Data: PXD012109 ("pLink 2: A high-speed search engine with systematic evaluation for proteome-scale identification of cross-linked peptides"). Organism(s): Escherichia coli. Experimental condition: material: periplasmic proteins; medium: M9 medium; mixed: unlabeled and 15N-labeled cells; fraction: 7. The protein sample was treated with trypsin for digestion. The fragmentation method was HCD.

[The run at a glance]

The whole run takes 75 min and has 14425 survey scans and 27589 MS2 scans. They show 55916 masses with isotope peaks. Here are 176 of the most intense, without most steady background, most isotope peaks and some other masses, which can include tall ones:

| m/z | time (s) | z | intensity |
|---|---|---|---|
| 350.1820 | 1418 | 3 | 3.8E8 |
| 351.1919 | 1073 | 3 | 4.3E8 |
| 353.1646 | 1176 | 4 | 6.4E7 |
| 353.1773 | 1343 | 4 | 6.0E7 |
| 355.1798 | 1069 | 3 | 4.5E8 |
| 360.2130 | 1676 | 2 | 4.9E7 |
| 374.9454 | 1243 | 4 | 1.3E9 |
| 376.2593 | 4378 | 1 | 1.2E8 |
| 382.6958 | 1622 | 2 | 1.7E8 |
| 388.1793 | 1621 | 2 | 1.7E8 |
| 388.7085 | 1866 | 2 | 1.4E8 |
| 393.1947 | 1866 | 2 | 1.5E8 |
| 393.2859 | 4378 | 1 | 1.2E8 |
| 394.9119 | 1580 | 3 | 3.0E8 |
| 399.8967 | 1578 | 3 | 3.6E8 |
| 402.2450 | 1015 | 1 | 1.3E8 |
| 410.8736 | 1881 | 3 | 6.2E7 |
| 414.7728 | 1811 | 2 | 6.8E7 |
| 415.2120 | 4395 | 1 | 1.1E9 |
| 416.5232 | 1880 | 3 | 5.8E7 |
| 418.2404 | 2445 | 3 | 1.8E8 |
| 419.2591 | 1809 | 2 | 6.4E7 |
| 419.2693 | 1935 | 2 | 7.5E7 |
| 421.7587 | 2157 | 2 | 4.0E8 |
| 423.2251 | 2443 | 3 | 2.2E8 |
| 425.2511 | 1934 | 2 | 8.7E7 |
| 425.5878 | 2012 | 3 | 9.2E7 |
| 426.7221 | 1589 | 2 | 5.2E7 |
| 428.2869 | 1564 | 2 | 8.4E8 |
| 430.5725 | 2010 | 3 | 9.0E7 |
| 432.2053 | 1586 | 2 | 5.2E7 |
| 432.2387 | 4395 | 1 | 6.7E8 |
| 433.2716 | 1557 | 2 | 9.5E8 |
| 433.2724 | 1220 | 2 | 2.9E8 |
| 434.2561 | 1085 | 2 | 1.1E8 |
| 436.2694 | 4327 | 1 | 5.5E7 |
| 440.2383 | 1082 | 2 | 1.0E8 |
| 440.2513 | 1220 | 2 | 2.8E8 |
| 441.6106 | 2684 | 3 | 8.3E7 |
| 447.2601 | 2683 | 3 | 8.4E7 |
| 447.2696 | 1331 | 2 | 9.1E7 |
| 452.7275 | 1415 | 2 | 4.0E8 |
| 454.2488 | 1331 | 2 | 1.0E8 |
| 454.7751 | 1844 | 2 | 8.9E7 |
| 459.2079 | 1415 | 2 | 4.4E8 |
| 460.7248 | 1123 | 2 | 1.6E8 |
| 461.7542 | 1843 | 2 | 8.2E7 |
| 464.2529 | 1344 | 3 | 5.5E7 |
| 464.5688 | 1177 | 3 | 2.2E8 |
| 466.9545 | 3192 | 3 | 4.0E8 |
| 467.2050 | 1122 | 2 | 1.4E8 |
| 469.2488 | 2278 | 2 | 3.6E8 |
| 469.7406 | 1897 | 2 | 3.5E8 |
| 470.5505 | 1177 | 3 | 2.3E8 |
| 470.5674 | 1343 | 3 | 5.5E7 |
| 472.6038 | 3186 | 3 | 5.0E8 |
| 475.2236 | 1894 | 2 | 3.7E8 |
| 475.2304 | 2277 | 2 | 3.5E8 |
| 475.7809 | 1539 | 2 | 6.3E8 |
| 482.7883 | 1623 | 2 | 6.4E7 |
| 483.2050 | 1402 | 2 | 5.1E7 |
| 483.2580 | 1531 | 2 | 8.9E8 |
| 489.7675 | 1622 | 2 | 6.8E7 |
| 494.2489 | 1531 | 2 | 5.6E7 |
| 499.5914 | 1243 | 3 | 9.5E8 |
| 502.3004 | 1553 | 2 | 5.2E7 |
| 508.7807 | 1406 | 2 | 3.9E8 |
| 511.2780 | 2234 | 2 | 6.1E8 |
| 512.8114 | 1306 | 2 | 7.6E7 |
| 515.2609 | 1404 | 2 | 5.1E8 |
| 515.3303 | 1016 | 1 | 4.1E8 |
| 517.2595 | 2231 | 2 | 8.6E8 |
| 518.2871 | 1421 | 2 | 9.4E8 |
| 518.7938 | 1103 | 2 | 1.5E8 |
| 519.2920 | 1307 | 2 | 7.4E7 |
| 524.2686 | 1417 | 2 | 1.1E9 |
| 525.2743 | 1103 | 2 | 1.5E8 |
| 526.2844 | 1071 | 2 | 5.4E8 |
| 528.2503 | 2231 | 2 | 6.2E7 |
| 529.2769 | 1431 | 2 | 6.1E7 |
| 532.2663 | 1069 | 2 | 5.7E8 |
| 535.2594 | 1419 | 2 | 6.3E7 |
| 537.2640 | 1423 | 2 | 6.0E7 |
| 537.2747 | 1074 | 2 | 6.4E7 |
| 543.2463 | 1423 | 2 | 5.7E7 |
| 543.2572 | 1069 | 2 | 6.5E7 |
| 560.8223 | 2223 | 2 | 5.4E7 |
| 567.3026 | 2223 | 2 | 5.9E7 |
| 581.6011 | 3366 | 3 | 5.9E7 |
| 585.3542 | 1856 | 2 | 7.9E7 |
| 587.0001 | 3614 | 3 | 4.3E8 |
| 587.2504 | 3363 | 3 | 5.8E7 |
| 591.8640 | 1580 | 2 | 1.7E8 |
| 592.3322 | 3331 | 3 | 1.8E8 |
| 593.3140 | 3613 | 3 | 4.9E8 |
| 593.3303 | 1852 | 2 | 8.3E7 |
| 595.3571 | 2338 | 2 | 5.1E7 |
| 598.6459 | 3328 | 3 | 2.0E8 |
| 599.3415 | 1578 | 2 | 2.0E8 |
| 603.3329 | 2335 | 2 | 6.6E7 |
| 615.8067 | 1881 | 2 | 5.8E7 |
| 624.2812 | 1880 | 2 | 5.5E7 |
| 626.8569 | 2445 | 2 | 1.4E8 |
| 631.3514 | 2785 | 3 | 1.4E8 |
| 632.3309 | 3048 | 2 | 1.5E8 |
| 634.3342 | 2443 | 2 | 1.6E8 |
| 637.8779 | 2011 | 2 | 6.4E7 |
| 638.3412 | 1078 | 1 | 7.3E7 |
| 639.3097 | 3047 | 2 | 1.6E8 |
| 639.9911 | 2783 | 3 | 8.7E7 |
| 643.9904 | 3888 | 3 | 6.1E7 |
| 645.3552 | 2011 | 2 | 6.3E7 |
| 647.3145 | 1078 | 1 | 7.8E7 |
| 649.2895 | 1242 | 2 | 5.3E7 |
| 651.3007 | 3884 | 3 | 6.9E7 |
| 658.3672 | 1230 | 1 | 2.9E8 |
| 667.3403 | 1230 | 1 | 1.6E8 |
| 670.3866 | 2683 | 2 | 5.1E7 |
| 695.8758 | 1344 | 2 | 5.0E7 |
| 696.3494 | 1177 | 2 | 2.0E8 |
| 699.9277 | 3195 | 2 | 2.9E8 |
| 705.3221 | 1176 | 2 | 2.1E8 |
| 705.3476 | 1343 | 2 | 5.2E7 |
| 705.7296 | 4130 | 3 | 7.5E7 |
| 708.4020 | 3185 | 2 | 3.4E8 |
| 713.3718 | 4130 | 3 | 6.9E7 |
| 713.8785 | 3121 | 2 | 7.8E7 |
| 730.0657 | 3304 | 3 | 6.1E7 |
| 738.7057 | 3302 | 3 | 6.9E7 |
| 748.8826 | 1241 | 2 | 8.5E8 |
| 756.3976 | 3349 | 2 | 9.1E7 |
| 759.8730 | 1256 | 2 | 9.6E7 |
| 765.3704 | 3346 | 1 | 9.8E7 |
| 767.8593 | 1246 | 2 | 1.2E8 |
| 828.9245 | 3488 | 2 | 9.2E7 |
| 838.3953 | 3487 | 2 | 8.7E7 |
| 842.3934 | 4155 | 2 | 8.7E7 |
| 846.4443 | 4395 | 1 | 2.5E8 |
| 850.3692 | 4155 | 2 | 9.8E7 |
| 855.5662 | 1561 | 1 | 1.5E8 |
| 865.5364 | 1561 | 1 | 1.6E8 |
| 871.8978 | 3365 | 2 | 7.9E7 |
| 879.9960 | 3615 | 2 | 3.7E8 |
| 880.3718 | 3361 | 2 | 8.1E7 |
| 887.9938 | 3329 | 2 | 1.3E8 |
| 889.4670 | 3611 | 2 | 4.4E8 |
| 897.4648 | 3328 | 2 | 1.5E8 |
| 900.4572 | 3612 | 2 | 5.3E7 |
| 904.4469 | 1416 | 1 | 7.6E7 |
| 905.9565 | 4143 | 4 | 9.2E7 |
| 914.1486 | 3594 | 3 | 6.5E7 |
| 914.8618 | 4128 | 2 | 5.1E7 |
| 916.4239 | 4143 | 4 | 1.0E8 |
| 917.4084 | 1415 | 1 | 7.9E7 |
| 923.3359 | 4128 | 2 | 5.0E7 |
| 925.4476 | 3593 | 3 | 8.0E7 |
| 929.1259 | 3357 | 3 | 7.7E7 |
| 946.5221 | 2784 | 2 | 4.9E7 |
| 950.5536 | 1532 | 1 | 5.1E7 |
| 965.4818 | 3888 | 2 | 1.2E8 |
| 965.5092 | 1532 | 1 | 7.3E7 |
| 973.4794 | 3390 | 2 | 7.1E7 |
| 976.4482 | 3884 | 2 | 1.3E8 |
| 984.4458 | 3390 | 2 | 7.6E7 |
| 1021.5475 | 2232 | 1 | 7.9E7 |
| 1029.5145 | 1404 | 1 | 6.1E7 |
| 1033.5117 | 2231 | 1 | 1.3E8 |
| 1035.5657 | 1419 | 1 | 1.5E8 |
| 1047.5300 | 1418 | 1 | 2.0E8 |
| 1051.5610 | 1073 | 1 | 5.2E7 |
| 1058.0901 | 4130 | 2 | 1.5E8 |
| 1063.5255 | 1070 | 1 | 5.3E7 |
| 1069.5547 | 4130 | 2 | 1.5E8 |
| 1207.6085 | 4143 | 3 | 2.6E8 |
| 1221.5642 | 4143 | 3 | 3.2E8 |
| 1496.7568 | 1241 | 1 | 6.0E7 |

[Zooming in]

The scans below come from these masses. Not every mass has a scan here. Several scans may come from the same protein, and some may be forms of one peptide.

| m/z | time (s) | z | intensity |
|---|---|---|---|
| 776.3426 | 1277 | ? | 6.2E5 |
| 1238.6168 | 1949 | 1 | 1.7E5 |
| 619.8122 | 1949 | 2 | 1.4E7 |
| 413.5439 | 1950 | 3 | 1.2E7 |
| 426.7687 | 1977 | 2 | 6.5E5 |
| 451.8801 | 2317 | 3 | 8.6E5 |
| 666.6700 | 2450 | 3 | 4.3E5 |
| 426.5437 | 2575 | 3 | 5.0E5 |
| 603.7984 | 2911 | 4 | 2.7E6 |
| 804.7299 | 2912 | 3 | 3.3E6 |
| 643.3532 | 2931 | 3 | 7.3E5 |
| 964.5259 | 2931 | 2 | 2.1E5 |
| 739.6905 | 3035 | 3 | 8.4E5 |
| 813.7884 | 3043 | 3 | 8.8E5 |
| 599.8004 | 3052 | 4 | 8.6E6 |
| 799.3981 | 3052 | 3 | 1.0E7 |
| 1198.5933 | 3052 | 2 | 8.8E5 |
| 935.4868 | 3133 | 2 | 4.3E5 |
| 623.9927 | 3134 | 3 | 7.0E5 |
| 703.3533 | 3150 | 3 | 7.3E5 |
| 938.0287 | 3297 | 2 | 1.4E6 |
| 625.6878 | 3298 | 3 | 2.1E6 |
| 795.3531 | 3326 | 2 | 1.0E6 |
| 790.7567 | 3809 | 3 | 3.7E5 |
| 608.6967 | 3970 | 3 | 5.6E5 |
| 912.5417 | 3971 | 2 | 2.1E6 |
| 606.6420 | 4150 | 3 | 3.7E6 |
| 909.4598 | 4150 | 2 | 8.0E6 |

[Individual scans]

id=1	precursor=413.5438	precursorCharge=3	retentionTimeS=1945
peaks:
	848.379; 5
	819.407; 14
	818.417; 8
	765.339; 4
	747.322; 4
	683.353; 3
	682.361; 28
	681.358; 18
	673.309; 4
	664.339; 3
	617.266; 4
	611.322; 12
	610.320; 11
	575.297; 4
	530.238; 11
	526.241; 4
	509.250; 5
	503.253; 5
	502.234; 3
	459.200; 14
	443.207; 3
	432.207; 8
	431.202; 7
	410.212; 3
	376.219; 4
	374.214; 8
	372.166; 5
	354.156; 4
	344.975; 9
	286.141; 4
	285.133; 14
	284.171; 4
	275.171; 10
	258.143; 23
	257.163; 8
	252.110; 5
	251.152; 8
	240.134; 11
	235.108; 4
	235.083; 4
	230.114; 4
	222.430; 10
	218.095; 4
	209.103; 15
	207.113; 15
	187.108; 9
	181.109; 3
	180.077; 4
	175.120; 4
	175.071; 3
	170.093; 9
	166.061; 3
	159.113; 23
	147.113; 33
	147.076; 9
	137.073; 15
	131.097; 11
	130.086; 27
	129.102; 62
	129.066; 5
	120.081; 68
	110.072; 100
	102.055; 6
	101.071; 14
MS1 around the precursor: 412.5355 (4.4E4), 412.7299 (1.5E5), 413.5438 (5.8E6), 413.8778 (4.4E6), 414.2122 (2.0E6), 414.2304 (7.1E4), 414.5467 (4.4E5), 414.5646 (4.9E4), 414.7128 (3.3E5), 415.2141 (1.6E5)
Assignment: VSSFHASFTQK, 99%
From: Outer-membrane lipoprotein carrier protein (lolA, P61318)
Annotation:
101.071,imm(Q)
110.072,imm(H)
120.081,imm(F)
129.102,y1-H2O+
130.086,y1-NH3+
147.076,internal-SS-CO
147.113,y1+
159.113,a2+
175.071,internal-SS
181.109,internal-HA-CO
187.108,b2+
207.113,internal-SF-CO
209.103,internal-HA
230.114,internal-TQ
235.108,internal-SF
257.163,y2-H2O+
258.143,y2-NH3+
275.171,y2+
285.133,internal-FH
354.156,internal-SFH-H2O
372.166,internal-SFH
376.219,y3+
432.207,b8++
443.207,internal-SFHA
459.200,internal-SSFH
610.320,y5+
681.358,y6+
818.417,y7+

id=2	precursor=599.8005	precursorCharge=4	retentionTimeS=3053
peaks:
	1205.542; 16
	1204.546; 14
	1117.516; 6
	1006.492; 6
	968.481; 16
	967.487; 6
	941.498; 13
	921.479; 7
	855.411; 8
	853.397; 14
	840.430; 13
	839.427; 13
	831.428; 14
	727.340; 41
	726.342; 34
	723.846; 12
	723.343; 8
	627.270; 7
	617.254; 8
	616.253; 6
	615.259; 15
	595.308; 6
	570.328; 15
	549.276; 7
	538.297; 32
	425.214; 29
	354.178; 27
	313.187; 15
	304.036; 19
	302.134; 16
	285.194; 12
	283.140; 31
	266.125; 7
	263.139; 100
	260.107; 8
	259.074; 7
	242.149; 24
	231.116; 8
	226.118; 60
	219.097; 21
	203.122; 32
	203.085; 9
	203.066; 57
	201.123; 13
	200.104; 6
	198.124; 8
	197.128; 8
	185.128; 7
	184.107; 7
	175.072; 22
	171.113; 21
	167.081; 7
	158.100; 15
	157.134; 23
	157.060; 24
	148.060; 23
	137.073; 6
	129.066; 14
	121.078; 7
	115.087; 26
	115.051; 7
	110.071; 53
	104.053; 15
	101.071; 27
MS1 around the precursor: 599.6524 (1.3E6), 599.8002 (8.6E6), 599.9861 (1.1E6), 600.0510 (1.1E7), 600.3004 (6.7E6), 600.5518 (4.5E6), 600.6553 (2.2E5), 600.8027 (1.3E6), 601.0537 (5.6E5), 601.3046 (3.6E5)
Assignment: SDVPQGAAILGAISGAHHVHQMAE, 90%
From: Fructose-bisphosphate aldolase class 2 (fbaA, P0AB72)
Annotation:
101.071,imm(Q)
104.053,imm(M)
110.071,imm(H)
148.060,y1+
175.072,a2+
200.104,internal-GAA
203.066,b2+
219.097,y2+
242.149,internal-LGA
266.125,internal-GAH
283.140,internal-PQG
302.134,b3+
313.187,internal-GAAI
354.178,internal-PQGA
425.214,internal-PQGAA
538.297,internal-PQGAAI
615.259,y5+
726.342,b8+
839.427,b9+
840.430,b9+ isotope

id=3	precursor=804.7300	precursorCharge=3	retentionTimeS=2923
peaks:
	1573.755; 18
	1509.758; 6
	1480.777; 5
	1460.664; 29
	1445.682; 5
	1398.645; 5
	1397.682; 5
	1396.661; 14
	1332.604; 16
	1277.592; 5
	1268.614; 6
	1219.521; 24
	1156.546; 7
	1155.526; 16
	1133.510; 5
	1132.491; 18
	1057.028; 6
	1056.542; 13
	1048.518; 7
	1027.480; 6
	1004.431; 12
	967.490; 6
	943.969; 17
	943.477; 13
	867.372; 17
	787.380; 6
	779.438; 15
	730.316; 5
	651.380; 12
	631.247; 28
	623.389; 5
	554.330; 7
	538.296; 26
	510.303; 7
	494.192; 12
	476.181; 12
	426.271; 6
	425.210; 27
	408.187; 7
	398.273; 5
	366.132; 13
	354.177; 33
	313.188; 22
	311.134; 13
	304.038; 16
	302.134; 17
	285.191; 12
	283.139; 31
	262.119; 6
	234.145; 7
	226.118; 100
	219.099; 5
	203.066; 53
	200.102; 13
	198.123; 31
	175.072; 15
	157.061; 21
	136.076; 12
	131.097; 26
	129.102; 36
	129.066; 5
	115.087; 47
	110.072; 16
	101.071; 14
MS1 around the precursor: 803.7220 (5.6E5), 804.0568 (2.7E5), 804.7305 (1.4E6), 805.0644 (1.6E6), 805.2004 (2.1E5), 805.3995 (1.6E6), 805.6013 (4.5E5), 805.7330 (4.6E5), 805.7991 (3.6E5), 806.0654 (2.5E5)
Compared with scan 2, the neutral mass is about 16.00 Da heavier. Shared peaks include that scan's b2+, b3+ and y2+. Shifted by that mass: that scan's y5+ to 631.247.
Assignment: SDVPQGAAILGAISGAHHVHQM(ox)AE, 99%
From: Fructose-bisphosphate aldolase class 2 (fbaA, P0AB72)
Annotation:
101.071,imm(Q)
110.072,imm(H)
175.072,a2+
200.102,internal-GAA
203.066,b2+
219.099,y2+
283.139,internal-PQG
302.134,b3+
313.188,internal-GAAI
354.177,internal-PQGA
366.132,y3+
425.210,internal-PQGAA
476.181,y4-H2O+
494.192,y4+
538.296,internal-PQGAAI
631.247,y5+
730.316,y6+
787.380,y15++
867.372,y7+
943.477,y19++
1004.431,y8+
1132.491,y10+
1155.526,y11-CH4SO+
1219.521,y11+
1268.614,y12-CH4SO+
1332.604,y12+
1396.661,y14-CH4SO+
1460.664,y14+
1509.758,y15-CH4SO+
1573.755,y15+

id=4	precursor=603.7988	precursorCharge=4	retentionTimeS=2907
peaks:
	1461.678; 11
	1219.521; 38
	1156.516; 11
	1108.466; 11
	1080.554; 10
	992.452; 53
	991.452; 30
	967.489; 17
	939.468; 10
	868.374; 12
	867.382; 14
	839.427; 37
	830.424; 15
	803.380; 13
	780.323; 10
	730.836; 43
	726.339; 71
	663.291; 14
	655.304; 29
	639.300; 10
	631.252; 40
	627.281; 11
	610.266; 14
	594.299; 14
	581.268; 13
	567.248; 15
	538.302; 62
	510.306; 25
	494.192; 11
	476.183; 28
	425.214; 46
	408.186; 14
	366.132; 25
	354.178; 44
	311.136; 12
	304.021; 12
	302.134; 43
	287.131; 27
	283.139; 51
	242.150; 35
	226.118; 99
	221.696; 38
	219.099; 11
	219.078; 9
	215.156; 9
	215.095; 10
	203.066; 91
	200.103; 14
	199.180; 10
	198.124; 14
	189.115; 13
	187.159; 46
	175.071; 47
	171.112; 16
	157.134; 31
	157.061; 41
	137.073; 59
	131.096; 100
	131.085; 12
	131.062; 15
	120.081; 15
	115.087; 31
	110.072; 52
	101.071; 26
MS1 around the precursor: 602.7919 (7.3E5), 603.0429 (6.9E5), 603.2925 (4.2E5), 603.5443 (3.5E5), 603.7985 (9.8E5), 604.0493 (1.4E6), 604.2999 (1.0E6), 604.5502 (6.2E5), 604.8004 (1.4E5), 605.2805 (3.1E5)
The same neutral mass as scan 3, at another charge and at about the same time. Recurring here: that scan's b2+, b3+, y2+, y3+, y4+, y5+, y7+ and y11+.
Assignment: SDVPQGAAILGAISGAHHVHQM(ox)AE, 99%
From: Fructose-bisphosphate aldolase class 2 (fbaA, P0AB72)
Annotation:
101.071,imm(Q)
110.072,imm(H)
175.071,a2+
200.103,internal-GAA
203.066,b2+
219.099,y2+
242.150,internal-LGA
283.139,internal-PQG
302.134,b3+
354.178,internal-PQGA
366.132,y3+
425.214,internal-PQGAA
476.183,y4-H2O+
494.192,y4+
567.248,b6-NH3+
610.266,y11++
631.252,y5+
655.304,b7+
726.339,b8+
730.836,y14++
803.380,y7-CH4SO+
839.427,b9+
867.382,y7+
1080.554,b12+
1219.521,y11+

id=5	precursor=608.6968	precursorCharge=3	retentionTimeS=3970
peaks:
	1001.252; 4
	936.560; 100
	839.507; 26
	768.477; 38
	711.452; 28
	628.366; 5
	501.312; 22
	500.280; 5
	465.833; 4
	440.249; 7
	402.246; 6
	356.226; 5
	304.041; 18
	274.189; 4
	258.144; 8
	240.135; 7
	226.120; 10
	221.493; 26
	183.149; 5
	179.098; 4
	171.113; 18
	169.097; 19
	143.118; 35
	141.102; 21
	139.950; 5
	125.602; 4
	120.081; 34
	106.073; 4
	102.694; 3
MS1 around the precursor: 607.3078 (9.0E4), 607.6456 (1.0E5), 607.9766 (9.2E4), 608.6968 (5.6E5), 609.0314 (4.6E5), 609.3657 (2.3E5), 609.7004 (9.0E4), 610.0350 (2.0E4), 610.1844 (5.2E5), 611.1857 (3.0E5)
Assignment: AVSLSGLFIPAGPIVQVR, 99%
From: Tail-specific protease (prc, P23865)
Annotation:
120.081,imm(F)
141.102,internal-PA-CO
143.118,a2+
169.097,internal-PA
171.113,b2+
226.120,internal-PAG
240.135,b3-H2O+
258.144,b3+
274.189,y2+
356.226,y6++
402.246,y3+
440.249,b5-H2O+
501.312,y4+
628.366,b7+
711.452,y6+
768.477,y7+
839.507,y8+
936.560,y9+

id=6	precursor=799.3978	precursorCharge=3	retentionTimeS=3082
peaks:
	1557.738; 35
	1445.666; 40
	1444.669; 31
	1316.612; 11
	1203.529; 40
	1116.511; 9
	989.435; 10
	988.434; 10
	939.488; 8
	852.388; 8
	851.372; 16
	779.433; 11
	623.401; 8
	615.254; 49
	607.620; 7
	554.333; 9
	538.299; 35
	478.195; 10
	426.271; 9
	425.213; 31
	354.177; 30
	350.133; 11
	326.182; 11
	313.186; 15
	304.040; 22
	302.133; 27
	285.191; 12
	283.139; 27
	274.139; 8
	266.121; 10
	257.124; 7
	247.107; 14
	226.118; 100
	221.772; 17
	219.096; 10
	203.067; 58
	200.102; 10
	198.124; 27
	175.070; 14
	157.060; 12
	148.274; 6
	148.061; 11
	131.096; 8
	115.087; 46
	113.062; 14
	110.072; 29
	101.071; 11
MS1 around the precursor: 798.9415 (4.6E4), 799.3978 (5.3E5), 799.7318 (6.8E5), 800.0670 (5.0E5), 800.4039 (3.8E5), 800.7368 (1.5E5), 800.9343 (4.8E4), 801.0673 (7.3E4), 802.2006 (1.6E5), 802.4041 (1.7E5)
The same neutral mass as scan 2, at another charge and at about the same time. Recurring here: scan 2's b2+, b3+, y1+, y2+ and y5+.
Assignment: SDVPQGAAILGAISGAHHVHQMAE, 99%
From: Fructose-bisphosphate aldolase class 2 (fbaA, P0AB72)
Annotation:
101.071,imm(Q)
110.072,imm(H)
148.061,y1+
175.070,a2+
200.102,internal-GAA
203.067,b2+
219.096,y2+
257.124,internal-QGA
266.121,internal-GAH
274.139,a3+
283.139,internal-PQG
302.133,b3+
313.186,internal-GAAI
350.133,y3+
354.177,internal-PQGA
425.213,internal-PQGAA
478.195,y4+
538.299,internal-PQGAAI
615.254,y5+
851.372,y7+
988.434,y8+
989.435,y8+ isotope
1116.511,y10+
1203.529,y11+
1316.612,y12+
1444.669,y14+
1445.666,y14+ isotope
1557.738,y15+

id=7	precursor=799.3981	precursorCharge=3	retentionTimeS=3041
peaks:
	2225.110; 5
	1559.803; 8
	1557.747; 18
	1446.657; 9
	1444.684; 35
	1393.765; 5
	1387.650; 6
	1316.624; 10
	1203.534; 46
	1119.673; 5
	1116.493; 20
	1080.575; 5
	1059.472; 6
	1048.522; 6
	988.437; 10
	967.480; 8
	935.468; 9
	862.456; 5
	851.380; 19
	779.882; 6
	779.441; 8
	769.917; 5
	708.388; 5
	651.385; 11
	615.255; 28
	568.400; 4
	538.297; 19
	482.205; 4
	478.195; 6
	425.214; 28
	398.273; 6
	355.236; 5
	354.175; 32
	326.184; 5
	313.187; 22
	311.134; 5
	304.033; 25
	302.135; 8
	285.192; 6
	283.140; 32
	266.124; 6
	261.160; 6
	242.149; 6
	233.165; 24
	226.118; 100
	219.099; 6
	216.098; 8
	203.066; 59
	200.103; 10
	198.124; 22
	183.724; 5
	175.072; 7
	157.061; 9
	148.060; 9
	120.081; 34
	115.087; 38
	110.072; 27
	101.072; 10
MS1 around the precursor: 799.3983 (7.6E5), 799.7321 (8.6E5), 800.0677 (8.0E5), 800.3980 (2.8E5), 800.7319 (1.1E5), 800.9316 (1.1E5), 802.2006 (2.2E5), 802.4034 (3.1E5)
Same neutral mass as scan 2, in a different charge state and at about the same time. The peaks in common include that scan's b2+, b3+, y1+, y2+ and y5+.
Assignment: SDVPQGAAILGAISGAHHVHQMAE, 99%
From: Fructose-bisphosphate aldolase class 2 (fbaA, P0AB72)
Annotation:
101.072,imm(Q)
110.072,imm(H)
148.060,y1+
175.072,a2+
200.103,internal-GAA
203.066,b2+
216.098,internal-SGA
219.099,y2+
242.149,internal-LGA
266.124,internal-GAH
283.140,internal-PQG
302.135,b3+
313.187,internal-GAAI
354.175,internal-PQGA
355.236,internal-AILG
425.214,internal-PQGAA
478.195,y4+
538.297,internal-PQGAAI
615.255,y5+
851.380,y7+
935.468,y19++
988.437,y8+
1059.472,y9+
1080.575,b12+
1116.493,y10+
1203.534,y11+
1316.624,y12+
1387.650,y13+
1444.684,y14+
1557.747,y15+

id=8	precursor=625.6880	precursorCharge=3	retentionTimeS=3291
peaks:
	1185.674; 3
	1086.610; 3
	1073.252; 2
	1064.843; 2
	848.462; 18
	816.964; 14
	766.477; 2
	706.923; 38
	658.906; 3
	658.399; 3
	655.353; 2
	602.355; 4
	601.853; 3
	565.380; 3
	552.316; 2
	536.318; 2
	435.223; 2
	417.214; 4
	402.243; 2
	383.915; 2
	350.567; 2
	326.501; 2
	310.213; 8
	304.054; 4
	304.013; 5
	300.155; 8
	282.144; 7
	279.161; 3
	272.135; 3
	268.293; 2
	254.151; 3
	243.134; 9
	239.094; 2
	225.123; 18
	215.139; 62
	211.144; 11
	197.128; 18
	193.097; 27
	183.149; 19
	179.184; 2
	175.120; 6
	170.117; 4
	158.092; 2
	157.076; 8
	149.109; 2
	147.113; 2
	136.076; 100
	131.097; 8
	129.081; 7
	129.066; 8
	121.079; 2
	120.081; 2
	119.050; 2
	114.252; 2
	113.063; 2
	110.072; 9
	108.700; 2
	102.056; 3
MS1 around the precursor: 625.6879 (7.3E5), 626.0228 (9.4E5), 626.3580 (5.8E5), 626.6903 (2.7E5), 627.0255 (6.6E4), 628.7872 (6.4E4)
Assignment: EIGYPLVVRPSYVLGGR, 99%
From: Carbamoyl phosphate synthase large chain (carB, P63737)
Annotation:
102.056,a1+
136.076,imm(Y)
158.092,y1-NH3+
175.120,y1+
183.149,internal-PL-CO
211.144,internal-PL
215.139,a2+
225.123,b2-H2O+
243.134,b2+
272.135,y3-NH3+
282.144,b3-H2O+
300.155,b3+
310.213,internal-PLV
402.243,y4+
552.316,y10++
565.380,internal-PLVVR
601.853,y11++
602.355,y11++ isotope
658.399,y12++
658.906,y12++ isotope
706.923,y13++
816.964,y15++
848.462,y8+
1086.610,y10-NH3+
1185.674,y11-NH3+

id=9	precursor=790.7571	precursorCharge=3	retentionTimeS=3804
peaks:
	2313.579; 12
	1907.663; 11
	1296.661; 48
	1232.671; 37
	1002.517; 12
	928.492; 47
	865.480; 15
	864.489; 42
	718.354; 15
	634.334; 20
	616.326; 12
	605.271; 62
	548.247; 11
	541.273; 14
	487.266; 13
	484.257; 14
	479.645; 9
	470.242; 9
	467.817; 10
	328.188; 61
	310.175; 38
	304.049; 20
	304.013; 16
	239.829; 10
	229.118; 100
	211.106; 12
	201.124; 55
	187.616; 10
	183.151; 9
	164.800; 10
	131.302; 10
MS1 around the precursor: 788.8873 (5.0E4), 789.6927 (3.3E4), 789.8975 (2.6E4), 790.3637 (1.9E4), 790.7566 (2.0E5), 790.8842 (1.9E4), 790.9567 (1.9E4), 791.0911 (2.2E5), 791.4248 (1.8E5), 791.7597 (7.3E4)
Assignment: EVVLPFNKFPGVDPLLGPEM(ox)R, 90%
From: Carbamoyl phosphate synthase large chain (carB, P63737)
Annotation:
201.124,a2+
211.106,b2-H2O+
229.118,b2+
310.175,b3-H2O+
328.188,b3+
487.266,internal-PFNK
541.273,y5-CH4SO+
548.247,y4+
605.271,y5+
634.334,internal-PFNKF
718.354,y6+
864.489,y8-CH4SO+
928.492,y8+
1296.661,y12+

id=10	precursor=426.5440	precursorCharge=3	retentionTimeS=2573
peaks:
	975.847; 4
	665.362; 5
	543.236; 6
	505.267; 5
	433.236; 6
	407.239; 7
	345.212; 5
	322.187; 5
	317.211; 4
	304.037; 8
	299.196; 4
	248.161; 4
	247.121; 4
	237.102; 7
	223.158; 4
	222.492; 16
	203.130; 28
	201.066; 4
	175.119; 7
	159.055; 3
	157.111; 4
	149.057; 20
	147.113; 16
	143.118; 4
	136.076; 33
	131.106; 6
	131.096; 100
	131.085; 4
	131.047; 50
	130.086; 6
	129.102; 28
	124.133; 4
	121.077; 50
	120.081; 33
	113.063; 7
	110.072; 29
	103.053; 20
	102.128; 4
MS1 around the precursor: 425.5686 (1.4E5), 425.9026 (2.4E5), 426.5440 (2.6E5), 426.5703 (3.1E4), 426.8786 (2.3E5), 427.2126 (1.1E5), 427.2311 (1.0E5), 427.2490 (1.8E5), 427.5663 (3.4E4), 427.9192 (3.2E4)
Assignment: no reliable match

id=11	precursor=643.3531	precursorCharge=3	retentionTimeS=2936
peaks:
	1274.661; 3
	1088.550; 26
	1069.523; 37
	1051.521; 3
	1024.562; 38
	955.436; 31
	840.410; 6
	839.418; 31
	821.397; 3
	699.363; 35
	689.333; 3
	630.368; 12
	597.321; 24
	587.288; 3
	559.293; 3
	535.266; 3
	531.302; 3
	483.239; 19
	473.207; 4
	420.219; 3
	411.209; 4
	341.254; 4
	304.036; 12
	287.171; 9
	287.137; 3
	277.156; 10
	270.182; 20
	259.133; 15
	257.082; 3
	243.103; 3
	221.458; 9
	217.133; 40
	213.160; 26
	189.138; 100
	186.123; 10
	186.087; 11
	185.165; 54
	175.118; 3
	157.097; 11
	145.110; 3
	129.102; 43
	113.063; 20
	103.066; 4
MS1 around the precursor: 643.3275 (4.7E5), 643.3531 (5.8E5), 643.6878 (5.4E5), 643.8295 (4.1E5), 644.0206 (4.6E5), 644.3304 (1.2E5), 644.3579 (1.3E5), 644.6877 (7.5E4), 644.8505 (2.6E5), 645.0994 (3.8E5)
Assignment: IVGVGQTGKPM(ox)VDVIGWR, 90%
From: Tail-specific protease (prc, P23865)
Annotation:
175.118,y1+
185.165,a2+
213.160,b2+
270.182,b3+
287.171,internal-TGK
531.302,y4+
630.368,y5+
699.363,b14++
1088.550,y9+

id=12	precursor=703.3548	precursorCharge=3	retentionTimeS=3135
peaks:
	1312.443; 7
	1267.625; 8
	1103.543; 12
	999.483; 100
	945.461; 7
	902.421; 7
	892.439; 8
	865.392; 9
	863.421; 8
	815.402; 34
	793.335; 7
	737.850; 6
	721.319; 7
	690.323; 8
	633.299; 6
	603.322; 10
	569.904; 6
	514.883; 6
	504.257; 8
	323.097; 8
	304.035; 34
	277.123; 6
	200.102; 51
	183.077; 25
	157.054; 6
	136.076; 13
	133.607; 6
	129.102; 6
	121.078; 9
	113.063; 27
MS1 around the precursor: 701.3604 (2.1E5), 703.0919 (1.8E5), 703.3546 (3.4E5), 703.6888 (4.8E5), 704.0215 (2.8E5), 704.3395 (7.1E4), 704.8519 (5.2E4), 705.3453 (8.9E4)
Assignment: AQATGFYGSLLPSPDVHGYK, 90%
From: L-arabinose-binding periplasmic protein (araF, P02924)
Annotation:
129.102,y1-H2O+
136.076,imm(Y)
183.077,b2-NH3+
200.102,b2+
504.257,y4+
603.322,y5+
633.299,internal-PSPDVH
721.319,b7-H2O+
815.402,y7+
999.483,y9+

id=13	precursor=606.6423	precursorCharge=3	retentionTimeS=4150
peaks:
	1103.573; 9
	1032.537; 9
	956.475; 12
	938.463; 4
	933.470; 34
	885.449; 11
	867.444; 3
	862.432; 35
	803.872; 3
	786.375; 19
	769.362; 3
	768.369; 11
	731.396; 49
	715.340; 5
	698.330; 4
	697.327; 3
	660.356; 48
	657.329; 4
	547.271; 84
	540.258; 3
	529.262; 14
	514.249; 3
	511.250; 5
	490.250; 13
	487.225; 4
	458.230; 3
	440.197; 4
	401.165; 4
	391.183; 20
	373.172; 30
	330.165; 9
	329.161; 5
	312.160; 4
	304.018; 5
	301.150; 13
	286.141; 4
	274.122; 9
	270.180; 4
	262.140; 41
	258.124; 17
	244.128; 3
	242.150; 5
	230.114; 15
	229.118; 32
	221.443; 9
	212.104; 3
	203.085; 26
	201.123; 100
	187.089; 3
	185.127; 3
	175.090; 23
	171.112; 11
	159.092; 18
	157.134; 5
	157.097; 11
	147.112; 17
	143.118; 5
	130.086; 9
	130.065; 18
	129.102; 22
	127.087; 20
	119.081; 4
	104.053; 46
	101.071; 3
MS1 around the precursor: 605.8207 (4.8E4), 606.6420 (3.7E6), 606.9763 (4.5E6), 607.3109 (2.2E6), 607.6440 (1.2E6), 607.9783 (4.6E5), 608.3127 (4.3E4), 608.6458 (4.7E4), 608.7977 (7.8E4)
Assignment: DLTQAWAVAMALGVEDK, 99%
From: Thiol:disulfide interchange protein DsbA (dsbA, P0AEG5)
Annotation:
101.071,imm(Q)
104.053,imm(M)
129.102,y1-H2O+
130.086,y1-NH3+
143.118,internal-AV-CO
147.112,y1+
157.097,internal-GV
157.134,internal-AL-CO
159.092,imm(W)
171.112,internal-AV
175.090,internal-AM-CO
185.127,internal-AL
187.089,y3-H2O++
201.123,a2+
203.085,internal-AM
212.104,internal-TQ-H2O
229.118,b2+
230.114,internal-TQ
242.150,internal-AVA
244.128,y2-H2O+
258.124,internal-AW
262.140,y2+
270.180,internal-LGV
274.122,internal-AMA
286.141,internal-GVE
301.150,internal-TQA
329.161,internal-AWA
330.165,b3+
373.172,y3-H2O+
391.183,y3+
401.165,internal-GVED
487.225,internal-TQAW
490.250,y4+
511.250,b5-H2O+
529.262,b5+
547.271,y5+
660.356,y6+
697.327,b6-H2O+
715.340,b6+
731.396,y7+
768.369,b7-H2O+
786.375,b7+
862.432,y8+
885.449,b8+
933.470,y9+
938.463,b9-H2O+
956.475,b9+
1032.537,y10+
1103.573,y11+

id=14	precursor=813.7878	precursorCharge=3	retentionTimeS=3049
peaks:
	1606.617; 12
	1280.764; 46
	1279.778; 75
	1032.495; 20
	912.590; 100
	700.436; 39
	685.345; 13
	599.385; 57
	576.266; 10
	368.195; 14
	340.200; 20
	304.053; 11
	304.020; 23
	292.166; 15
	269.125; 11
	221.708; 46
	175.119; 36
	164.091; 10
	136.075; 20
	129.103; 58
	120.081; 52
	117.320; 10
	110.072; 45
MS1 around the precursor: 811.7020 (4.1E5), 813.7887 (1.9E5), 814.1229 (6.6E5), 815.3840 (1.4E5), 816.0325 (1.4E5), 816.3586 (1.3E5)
Assignment: ASFGNVHGVYKPGNVVLTPTILR, 90%
From: Fructose-bisphosphate aldolase class 2 (fbaA, P0AB72)
Annotation:
110.072,imm(H)
120.081,imm(F)
136.075,imm(Y)
175.119,y1+
269.125,internal-PGN
292.166,internal-YK
368.195,internal-PGNV
576.266,b6+
599.385,y5+
700.436,y6+
912.590,y8+
1032.495,b10+
1279.778,y12+

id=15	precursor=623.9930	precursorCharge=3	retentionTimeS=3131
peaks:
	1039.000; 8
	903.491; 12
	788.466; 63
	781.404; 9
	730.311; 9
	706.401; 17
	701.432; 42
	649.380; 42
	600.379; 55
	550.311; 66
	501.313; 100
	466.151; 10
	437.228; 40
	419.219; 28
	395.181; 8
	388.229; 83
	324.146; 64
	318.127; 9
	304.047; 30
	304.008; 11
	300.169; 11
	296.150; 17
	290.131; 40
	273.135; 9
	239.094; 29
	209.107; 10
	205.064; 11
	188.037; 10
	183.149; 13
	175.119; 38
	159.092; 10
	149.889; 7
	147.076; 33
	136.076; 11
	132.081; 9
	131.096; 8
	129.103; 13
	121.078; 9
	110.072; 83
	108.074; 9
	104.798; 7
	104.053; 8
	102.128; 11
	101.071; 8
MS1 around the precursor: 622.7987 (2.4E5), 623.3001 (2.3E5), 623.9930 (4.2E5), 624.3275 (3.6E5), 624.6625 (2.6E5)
Assignment: HWLIVGM(ox)NDSTVLGGVR, 99%
From: L-arabinose-binding periplasmic protein (araF, P02924)
Annotation:
104.053,imm(M)
110.072,imm(H)
159.092,imm(W)
175.119,y1+
205.064,internal-GM(ox)
296.150,a2+
300.169,internal-WL
324.146,b2+
388.229,y4+
419.219,b3-H2O+
437.228,b3+
501.313,y5+
550.311,b4+
600.379,y6+
649.380,b5+
701.432,y7+
706.401,b6+
788.466,y8+
903.491,y9+

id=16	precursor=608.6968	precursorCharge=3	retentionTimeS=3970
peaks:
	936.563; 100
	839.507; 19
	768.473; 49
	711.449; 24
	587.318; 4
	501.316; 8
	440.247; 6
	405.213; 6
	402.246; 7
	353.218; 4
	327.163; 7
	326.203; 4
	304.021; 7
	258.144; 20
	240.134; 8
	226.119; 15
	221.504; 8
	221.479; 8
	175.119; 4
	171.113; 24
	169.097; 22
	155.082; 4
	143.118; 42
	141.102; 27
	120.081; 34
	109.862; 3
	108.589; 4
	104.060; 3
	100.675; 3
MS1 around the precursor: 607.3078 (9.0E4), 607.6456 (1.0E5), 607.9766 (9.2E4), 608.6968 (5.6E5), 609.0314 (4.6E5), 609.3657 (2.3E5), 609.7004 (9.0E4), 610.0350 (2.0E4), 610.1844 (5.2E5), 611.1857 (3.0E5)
Same precursor as scan 5 and at about the same time. Recurring here: scan 5's b2+, b3+, y3+, y4+, y6+, y7+, y8+ and y9+.
Assignment: AVSLSGLFIPAGPIVQVR, 99%
From: Tail-specific protease (prc, P23865)
Annotation:
120.081,imm(F)
141.102,internal-PA-CO
143.118,a2+
155.082,internal-GP
169.097,internal-PA
171.113,b2+
175.119,y1+
226.119,internal-PAG
240.134,b3-H2O+
258.144,b3+
353.218,b4-H2O+
402.246,y3+
405.213,internal-SGLF
440.247,b5-H2O+
501.316,y4+
711.449,y6+
768.473,y7+
839.507,y8+
936.563,y9+

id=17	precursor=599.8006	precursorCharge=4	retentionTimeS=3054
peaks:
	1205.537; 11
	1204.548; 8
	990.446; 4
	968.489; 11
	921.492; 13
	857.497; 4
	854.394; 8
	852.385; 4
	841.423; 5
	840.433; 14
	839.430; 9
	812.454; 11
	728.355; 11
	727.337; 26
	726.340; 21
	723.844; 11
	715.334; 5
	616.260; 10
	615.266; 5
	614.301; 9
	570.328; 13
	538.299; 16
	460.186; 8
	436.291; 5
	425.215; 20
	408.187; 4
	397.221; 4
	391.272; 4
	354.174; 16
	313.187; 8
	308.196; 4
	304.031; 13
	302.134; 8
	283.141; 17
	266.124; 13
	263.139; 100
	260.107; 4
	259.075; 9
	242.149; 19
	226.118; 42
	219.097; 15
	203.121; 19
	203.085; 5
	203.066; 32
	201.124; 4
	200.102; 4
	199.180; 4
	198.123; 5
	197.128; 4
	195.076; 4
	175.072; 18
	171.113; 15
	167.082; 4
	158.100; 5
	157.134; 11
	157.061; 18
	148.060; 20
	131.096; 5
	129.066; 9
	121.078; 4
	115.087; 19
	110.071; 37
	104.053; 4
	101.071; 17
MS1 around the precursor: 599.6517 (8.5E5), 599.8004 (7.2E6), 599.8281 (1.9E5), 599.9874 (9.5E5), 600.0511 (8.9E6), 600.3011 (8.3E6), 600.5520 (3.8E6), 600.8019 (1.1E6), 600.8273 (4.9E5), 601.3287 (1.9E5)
Same precursor as scan 2 and at about the same time. Recurring here: that scan's b2+, b3+, b8+, b9+, y1+ and y2+.
Assignment: SDVPQGAAILGAISGAHHVHQMAE, 90%
From: Fructose-bisphosphate aldolase class 2 (fbaA, P0AB72)
Annotation:
101.071,imm(Q)
104.053,imm(M)
110.071,imm(H)
148.060,y1+
175.072,a2+
200.102,internal-GAA
203.066,b2+
219.097,y2+
242.149,internal-LGA
266.124,internal-GAH
283.141,internal-PQG
302.134,b3+
313.187,internal-GAAI
354.174,internal-PQGA
425.215,internal-PQGAA
460.186,y4-H2O+
538.299,internal-PQGAAI
726.340,b8+
839.430,b9+

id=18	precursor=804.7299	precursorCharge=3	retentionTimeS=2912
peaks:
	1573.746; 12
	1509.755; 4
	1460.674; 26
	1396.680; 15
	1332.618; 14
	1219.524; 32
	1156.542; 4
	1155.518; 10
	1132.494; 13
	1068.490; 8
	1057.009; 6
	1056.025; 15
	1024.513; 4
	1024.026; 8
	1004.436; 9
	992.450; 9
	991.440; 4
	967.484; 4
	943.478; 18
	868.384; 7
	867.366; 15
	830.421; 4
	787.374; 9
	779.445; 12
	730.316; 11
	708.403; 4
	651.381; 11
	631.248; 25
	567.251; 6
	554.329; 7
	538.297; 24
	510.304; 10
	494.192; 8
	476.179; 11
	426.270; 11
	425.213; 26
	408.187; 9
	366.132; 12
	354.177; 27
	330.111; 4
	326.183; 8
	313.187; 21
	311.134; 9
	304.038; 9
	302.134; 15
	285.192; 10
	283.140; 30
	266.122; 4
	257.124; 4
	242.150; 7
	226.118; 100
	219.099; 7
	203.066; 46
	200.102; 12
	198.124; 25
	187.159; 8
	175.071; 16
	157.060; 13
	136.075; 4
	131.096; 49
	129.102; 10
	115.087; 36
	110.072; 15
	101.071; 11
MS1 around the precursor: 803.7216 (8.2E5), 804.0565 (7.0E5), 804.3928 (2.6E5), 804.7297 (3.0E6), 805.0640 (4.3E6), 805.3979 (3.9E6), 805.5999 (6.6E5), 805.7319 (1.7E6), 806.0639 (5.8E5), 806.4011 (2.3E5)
The same precursor as scan 3 and at about the same time. Recurring here: scan 3's y8+, y10+, y11+, y12+, y14+, y15+, y15++ and y19++.
Assignment: SDVPQGAAILGAISGAHHVHQM(ox)AE, 99%
From: Fructose-bisphosphate aldolase class 2 (fbaA, P0AB72)
Annotation:
101.071,imm(Q)
110.072,imm(H)
175.071,a2+
200.102,internal-GAA
203.066,b2+
219.099,y2+
242.150,internal-LGA
257.124,internal-QGA
283.140,internal-PQG
302.134,b3+
313.187,internal-GAAI
354.177,internal-PQGA
366.132,y3+
425.213,internal-PQGAA
476.179,y4-H2O+
494.192,y4+
538.297,internal-PQGAAI
567.251,y5-CH4SO+
631.248,y5+
730.316,y6+
787.374,y15++
867.366,y7+
943.478,y19++
1004.436,y8+
1024.026,b21++
1056.025,y21++
1068.490,y10-CH4SO+
1132.494,y10+
1219.524,y11+
1332.618,y12+
1460.674,y14+
1509.755,y15-CH4SO+
1573.746,y15+

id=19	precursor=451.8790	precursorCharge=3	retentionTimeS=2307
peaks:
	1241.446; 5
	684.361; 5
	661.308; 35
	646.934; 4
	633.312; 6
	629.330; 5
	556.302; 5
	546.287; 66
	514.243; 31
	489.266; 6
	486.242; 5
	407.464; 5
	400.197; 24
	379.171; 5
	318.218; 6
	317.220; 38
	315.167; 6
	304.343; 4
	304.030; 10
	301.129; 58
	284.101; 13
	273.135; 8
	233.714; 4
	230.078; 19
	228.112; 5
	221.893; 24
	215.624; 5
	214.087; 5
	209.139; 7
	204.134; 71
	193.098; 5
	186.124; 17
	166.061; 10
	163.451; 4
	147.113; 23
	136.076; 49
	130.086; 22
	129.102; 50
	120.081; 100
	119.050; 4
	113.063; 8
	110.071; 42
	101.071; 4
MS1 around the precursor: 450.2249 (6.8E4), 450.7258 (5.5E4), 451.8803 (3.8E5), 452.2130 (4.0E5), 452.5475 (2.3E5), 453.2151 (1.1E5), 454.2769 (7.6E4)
Assignment: YHVNFM(ox)GGDLGK, 99%
From: Thiol:disulfide interchange protein DsbA (dsbA, P0AEG5)
Annotation:
110.071,imm(H)
120.081,imm(F)
129.102,y1-H2O+
130.086,y1-NH3+
136.076,imm(Y)
147.113,y1+
186.124,y2-H2O+
204.134,y2+
230.078,internal-GGD
273.135,a2+
301.129,b2+
317.220,y3+
400.197,b3+
486.242,a4+
489.266,y5+
514.243,b4+
546.287,y6+
633.312,a5+
661.308,b5+

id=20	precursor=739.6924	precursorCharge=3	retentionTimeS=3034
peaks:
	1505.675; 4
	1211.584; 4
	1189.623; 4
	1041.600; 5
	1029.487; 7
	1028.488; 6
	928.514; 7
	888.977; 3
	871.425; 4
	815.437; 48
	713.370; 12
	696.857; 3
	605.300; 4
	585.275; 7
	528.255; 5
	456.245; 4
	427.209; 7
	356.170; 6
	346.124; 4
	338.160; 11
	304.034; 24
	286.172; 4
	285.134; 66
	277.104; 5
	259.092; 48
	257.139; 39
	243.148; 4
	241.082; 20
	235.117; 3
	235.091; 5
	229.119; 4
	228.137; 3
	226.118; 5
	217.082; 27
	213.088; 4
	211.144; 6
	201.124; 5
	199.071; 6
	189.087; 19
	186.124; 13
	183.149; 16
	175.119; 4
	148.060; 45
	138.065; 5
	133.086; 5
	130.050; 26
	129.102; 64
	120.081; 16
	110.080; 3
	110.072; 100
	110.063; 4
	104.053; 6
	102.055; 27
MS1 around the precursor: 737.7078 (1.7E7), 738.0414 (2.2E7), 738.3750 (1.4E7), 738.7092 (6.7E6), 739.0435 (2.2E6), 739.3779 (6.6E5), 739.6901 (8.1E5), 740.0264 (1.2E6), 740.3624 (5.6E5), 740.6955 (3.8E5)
Assignment: HFAATGKPLFSSHMIDLSEE, 90%
From: Fructose-bisphosphate aldolase class 2 (fbaA, P0AB72)
Annotation:
102.055,imm(E)
104.053,imm(M)
110.072,imm(H)
120.081,imm(F)
130.050,y1-H2O+
148.060,y1+
183.149,internal-PL-CO
186.124,internal-GK
189.087,internal-SE-CO
199.071,internal-SE-H2O
201.124,internal-LS
211.144,internal-PL
217.082,internal-SE
229.119,internal-ID
257.139,a2+
259.092,y2-H2O+
277.104,y2+
285.134,b2+
338.160,b3-H2O+
346.124,y3-H2O+
356.170,b3+
427.209,b4+
528.255,b5+
585.275,b6+
713.370,b7+

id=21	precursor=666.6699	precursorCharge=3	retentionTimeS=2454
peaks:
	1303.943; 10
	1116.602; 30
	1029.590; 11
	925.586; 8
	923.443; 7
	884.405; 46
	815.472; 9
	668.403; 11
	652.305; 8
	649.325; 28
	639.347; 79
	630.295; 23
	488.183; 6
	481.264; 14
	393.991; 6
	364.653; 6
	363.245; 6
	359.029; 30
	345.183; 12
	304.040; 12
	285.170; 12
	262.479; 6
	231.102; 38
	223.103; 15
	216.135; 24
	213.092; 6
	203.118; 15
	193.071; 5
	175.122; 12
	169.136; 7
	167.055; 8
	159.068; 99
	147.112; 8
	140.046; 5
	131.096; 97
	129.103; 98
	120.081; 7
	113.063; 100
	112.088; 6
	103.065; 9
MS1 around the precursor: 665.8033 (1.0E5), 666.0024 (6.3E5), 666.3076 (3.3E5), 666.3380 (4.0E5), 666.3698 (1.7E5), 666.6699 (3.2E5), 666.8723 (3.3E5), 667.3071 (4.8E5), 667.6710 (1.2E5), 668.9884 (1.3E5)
Assignment: no peptide assigned

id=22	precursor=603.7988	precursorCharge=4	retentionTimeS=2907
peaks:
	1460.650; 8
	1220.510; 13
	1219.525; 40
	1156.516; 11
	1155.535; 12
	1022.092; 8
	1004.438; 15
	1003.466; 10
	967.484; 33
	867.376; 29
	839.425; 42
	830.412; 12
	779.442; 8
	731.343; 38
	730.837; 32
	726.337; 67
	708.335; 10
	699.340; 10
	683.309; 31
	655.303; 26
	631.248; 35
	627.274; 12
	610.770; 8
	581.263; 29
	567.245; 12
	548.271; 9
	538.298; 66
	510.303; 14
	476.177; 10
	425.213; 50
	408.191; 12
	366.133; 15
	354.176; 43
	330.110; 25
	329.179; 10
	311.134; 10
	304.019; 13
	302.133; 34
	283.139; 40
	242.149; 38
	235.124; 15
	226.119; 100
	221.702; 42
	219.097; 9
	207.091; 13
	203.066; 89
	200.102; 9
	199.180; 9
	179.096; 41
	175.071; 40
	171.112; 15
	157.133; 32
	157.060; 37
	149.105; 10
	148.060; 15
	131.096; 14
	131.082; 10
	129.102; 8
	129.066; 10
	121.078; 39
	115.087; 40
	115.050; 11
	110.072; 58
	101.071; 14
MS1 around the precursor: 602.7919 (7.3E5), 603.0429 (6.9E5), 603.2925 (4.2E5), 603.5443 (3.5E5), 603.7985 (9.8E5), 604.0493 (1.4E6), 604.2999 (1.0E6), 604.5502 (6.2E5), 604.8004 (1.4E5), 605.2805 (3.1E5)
Same precursor as scan 4 and at about the same time. The peaks in common include scan 4's b8+, b9+, y2+, y3+, y5+, y7+, y11+ and y14++.
Assignment: SDVPQGAAILGAISGAHHVHQM(ox)AE, 99%
From: Fructose-bisphosphate aldolase class 2 (fbaA, P0AB72)
Annotation:
101.071,imm(Q)
110.072,imm(H)
148.060,y1+
175.071,a2+
200.102,internal-GAA
203.066,b2+
219.097,y2+
242.149,internal-LGA
283.139,internal-PQG
302.133,b3+
329.179,internal-GAIS
354.176,internal-PQGA
366.133,y3+
425.213,internal-PQGAA
476.177,y4-H2O+
538.298,internal-PQGAAI
567.245,b6-NH3+
631.248,y5+
655.303,b7+
708.335,b8-H2O+
726.337,b8+
730.837,y14++
731.343,y14++ isotope
839.425,b9+
867.376,y7+
1004.438,y8+
1219.525,y11+

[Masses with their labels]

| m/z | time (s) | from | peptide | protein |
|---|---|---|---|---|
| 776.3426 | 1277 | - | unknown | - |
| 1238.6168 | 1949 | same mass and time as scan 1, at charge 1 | VSSFHASFTQK | lolA |
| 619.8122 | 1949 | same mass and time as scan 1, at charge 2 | VSSFHASFTQK | lolA |
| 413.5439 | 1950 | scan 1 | VSSFHASFTQK | lolA |
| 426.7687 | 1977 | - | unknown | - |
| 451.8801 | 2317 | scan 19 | YHVNFM(ox)GGDLGK | dsbA |
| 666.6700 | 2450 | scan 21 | unknown | - |
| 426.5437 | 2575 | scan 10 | unknown | - |
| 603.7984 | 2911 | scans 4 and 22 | SDVPQGAAILGAISGAHHVHQM(ox)AE | fbaA |
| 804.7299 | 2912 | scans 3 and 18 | SDVPQGAAILGAISGAHHVHQM(ox)AE | fbaA |
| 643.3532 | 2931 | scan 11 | IVGVGQTGKPM(ox)VDVIGWR | prc |
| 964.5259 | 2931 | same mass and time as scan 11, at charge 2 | IVGVGQTGKPM(ox)VDVIGWR | prc |
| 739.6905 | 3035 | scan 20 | HFAATGKPLFSSHMIDLSEE | fbaA |
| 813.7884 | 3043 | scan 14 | ASFGNVHGVYKPGNVVLTPTILR | fbaA |
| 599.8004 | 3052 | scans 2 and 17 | SDVPQGAAILGAISGAHHVHQMAE | fbaA |
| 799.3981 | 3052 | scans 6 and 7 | SDVPQGAAILGAISGAHHVHQMAE | fbaA |
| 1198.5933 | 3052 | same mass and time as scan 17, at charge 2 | SDVPQGAAILGAISGAHHVHQMAE | fbaA |
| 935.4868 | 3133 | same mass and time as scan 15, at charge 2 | HWLIVGM(ox)NDSTVLGGVR | araF |
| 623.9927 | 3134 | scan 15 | HWLIVGM(ox)NDSTVLGGVR | araF |
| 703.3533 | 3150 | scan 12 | AQATGFYGSLLPSPDVHGYK | araF |
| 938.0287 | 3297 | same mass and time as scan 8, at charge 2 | EIGYPLVVRPSYVLGGR | carB |
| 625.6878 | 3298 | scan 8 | EIGYPLVVRPSYVLGGR | carB |
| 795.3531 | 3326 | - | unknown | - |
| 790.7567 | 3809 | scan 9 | EVVLPFNKFPGVDPLLGPEM(ox)R | carB |
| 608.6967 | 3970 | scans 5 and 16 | AVSLSGLFIPAGPIVQVR | prc |
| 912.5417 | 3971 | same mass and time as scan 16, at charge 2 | AVSLSGLFIPAGPIVQVR | prc |
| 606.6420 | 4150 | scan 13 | DLTQAWAVAMALGVEDK | dsbA |
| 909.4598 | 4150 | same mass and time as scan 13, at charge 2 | DLTQAWAVAMALGVEDK | dsbA |

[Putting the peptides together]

- Scans 2, 3, 4, 6, 7, 14, 17, 18, 20 and 22: 3 peptides of Fructose-bisphosphate aldolase class 2 (fbaA, P0AB72). These scans cover residues 76-99, 130-149 and 221-243 of its 359 residues.
- Scans 5, 11 and 16: 2 peptides of Tail-specific protease (prc, P23865). These scans cover residues 282-299 and 403-420 of its 682 residues.
- Scans 8 and 9: 2 peptides of Carbamoyl phosphate synthase large chain (carB, P63737). These scans cover residues 707-723 and 892-912 of its 1073 residues.
- Scans 12 and 15: 2 peptides of L-arabinose-binding periplasmic protein (araF, P02924). These scans cover residues 221-237 and 266-285 of its 329 residues.
- Scans 13 and 19: 2 peptides of Thiol:disulfide interchange protein DsbA (dsbA, P0AEG5). These scans cover residues 78-106 of its 208 residues.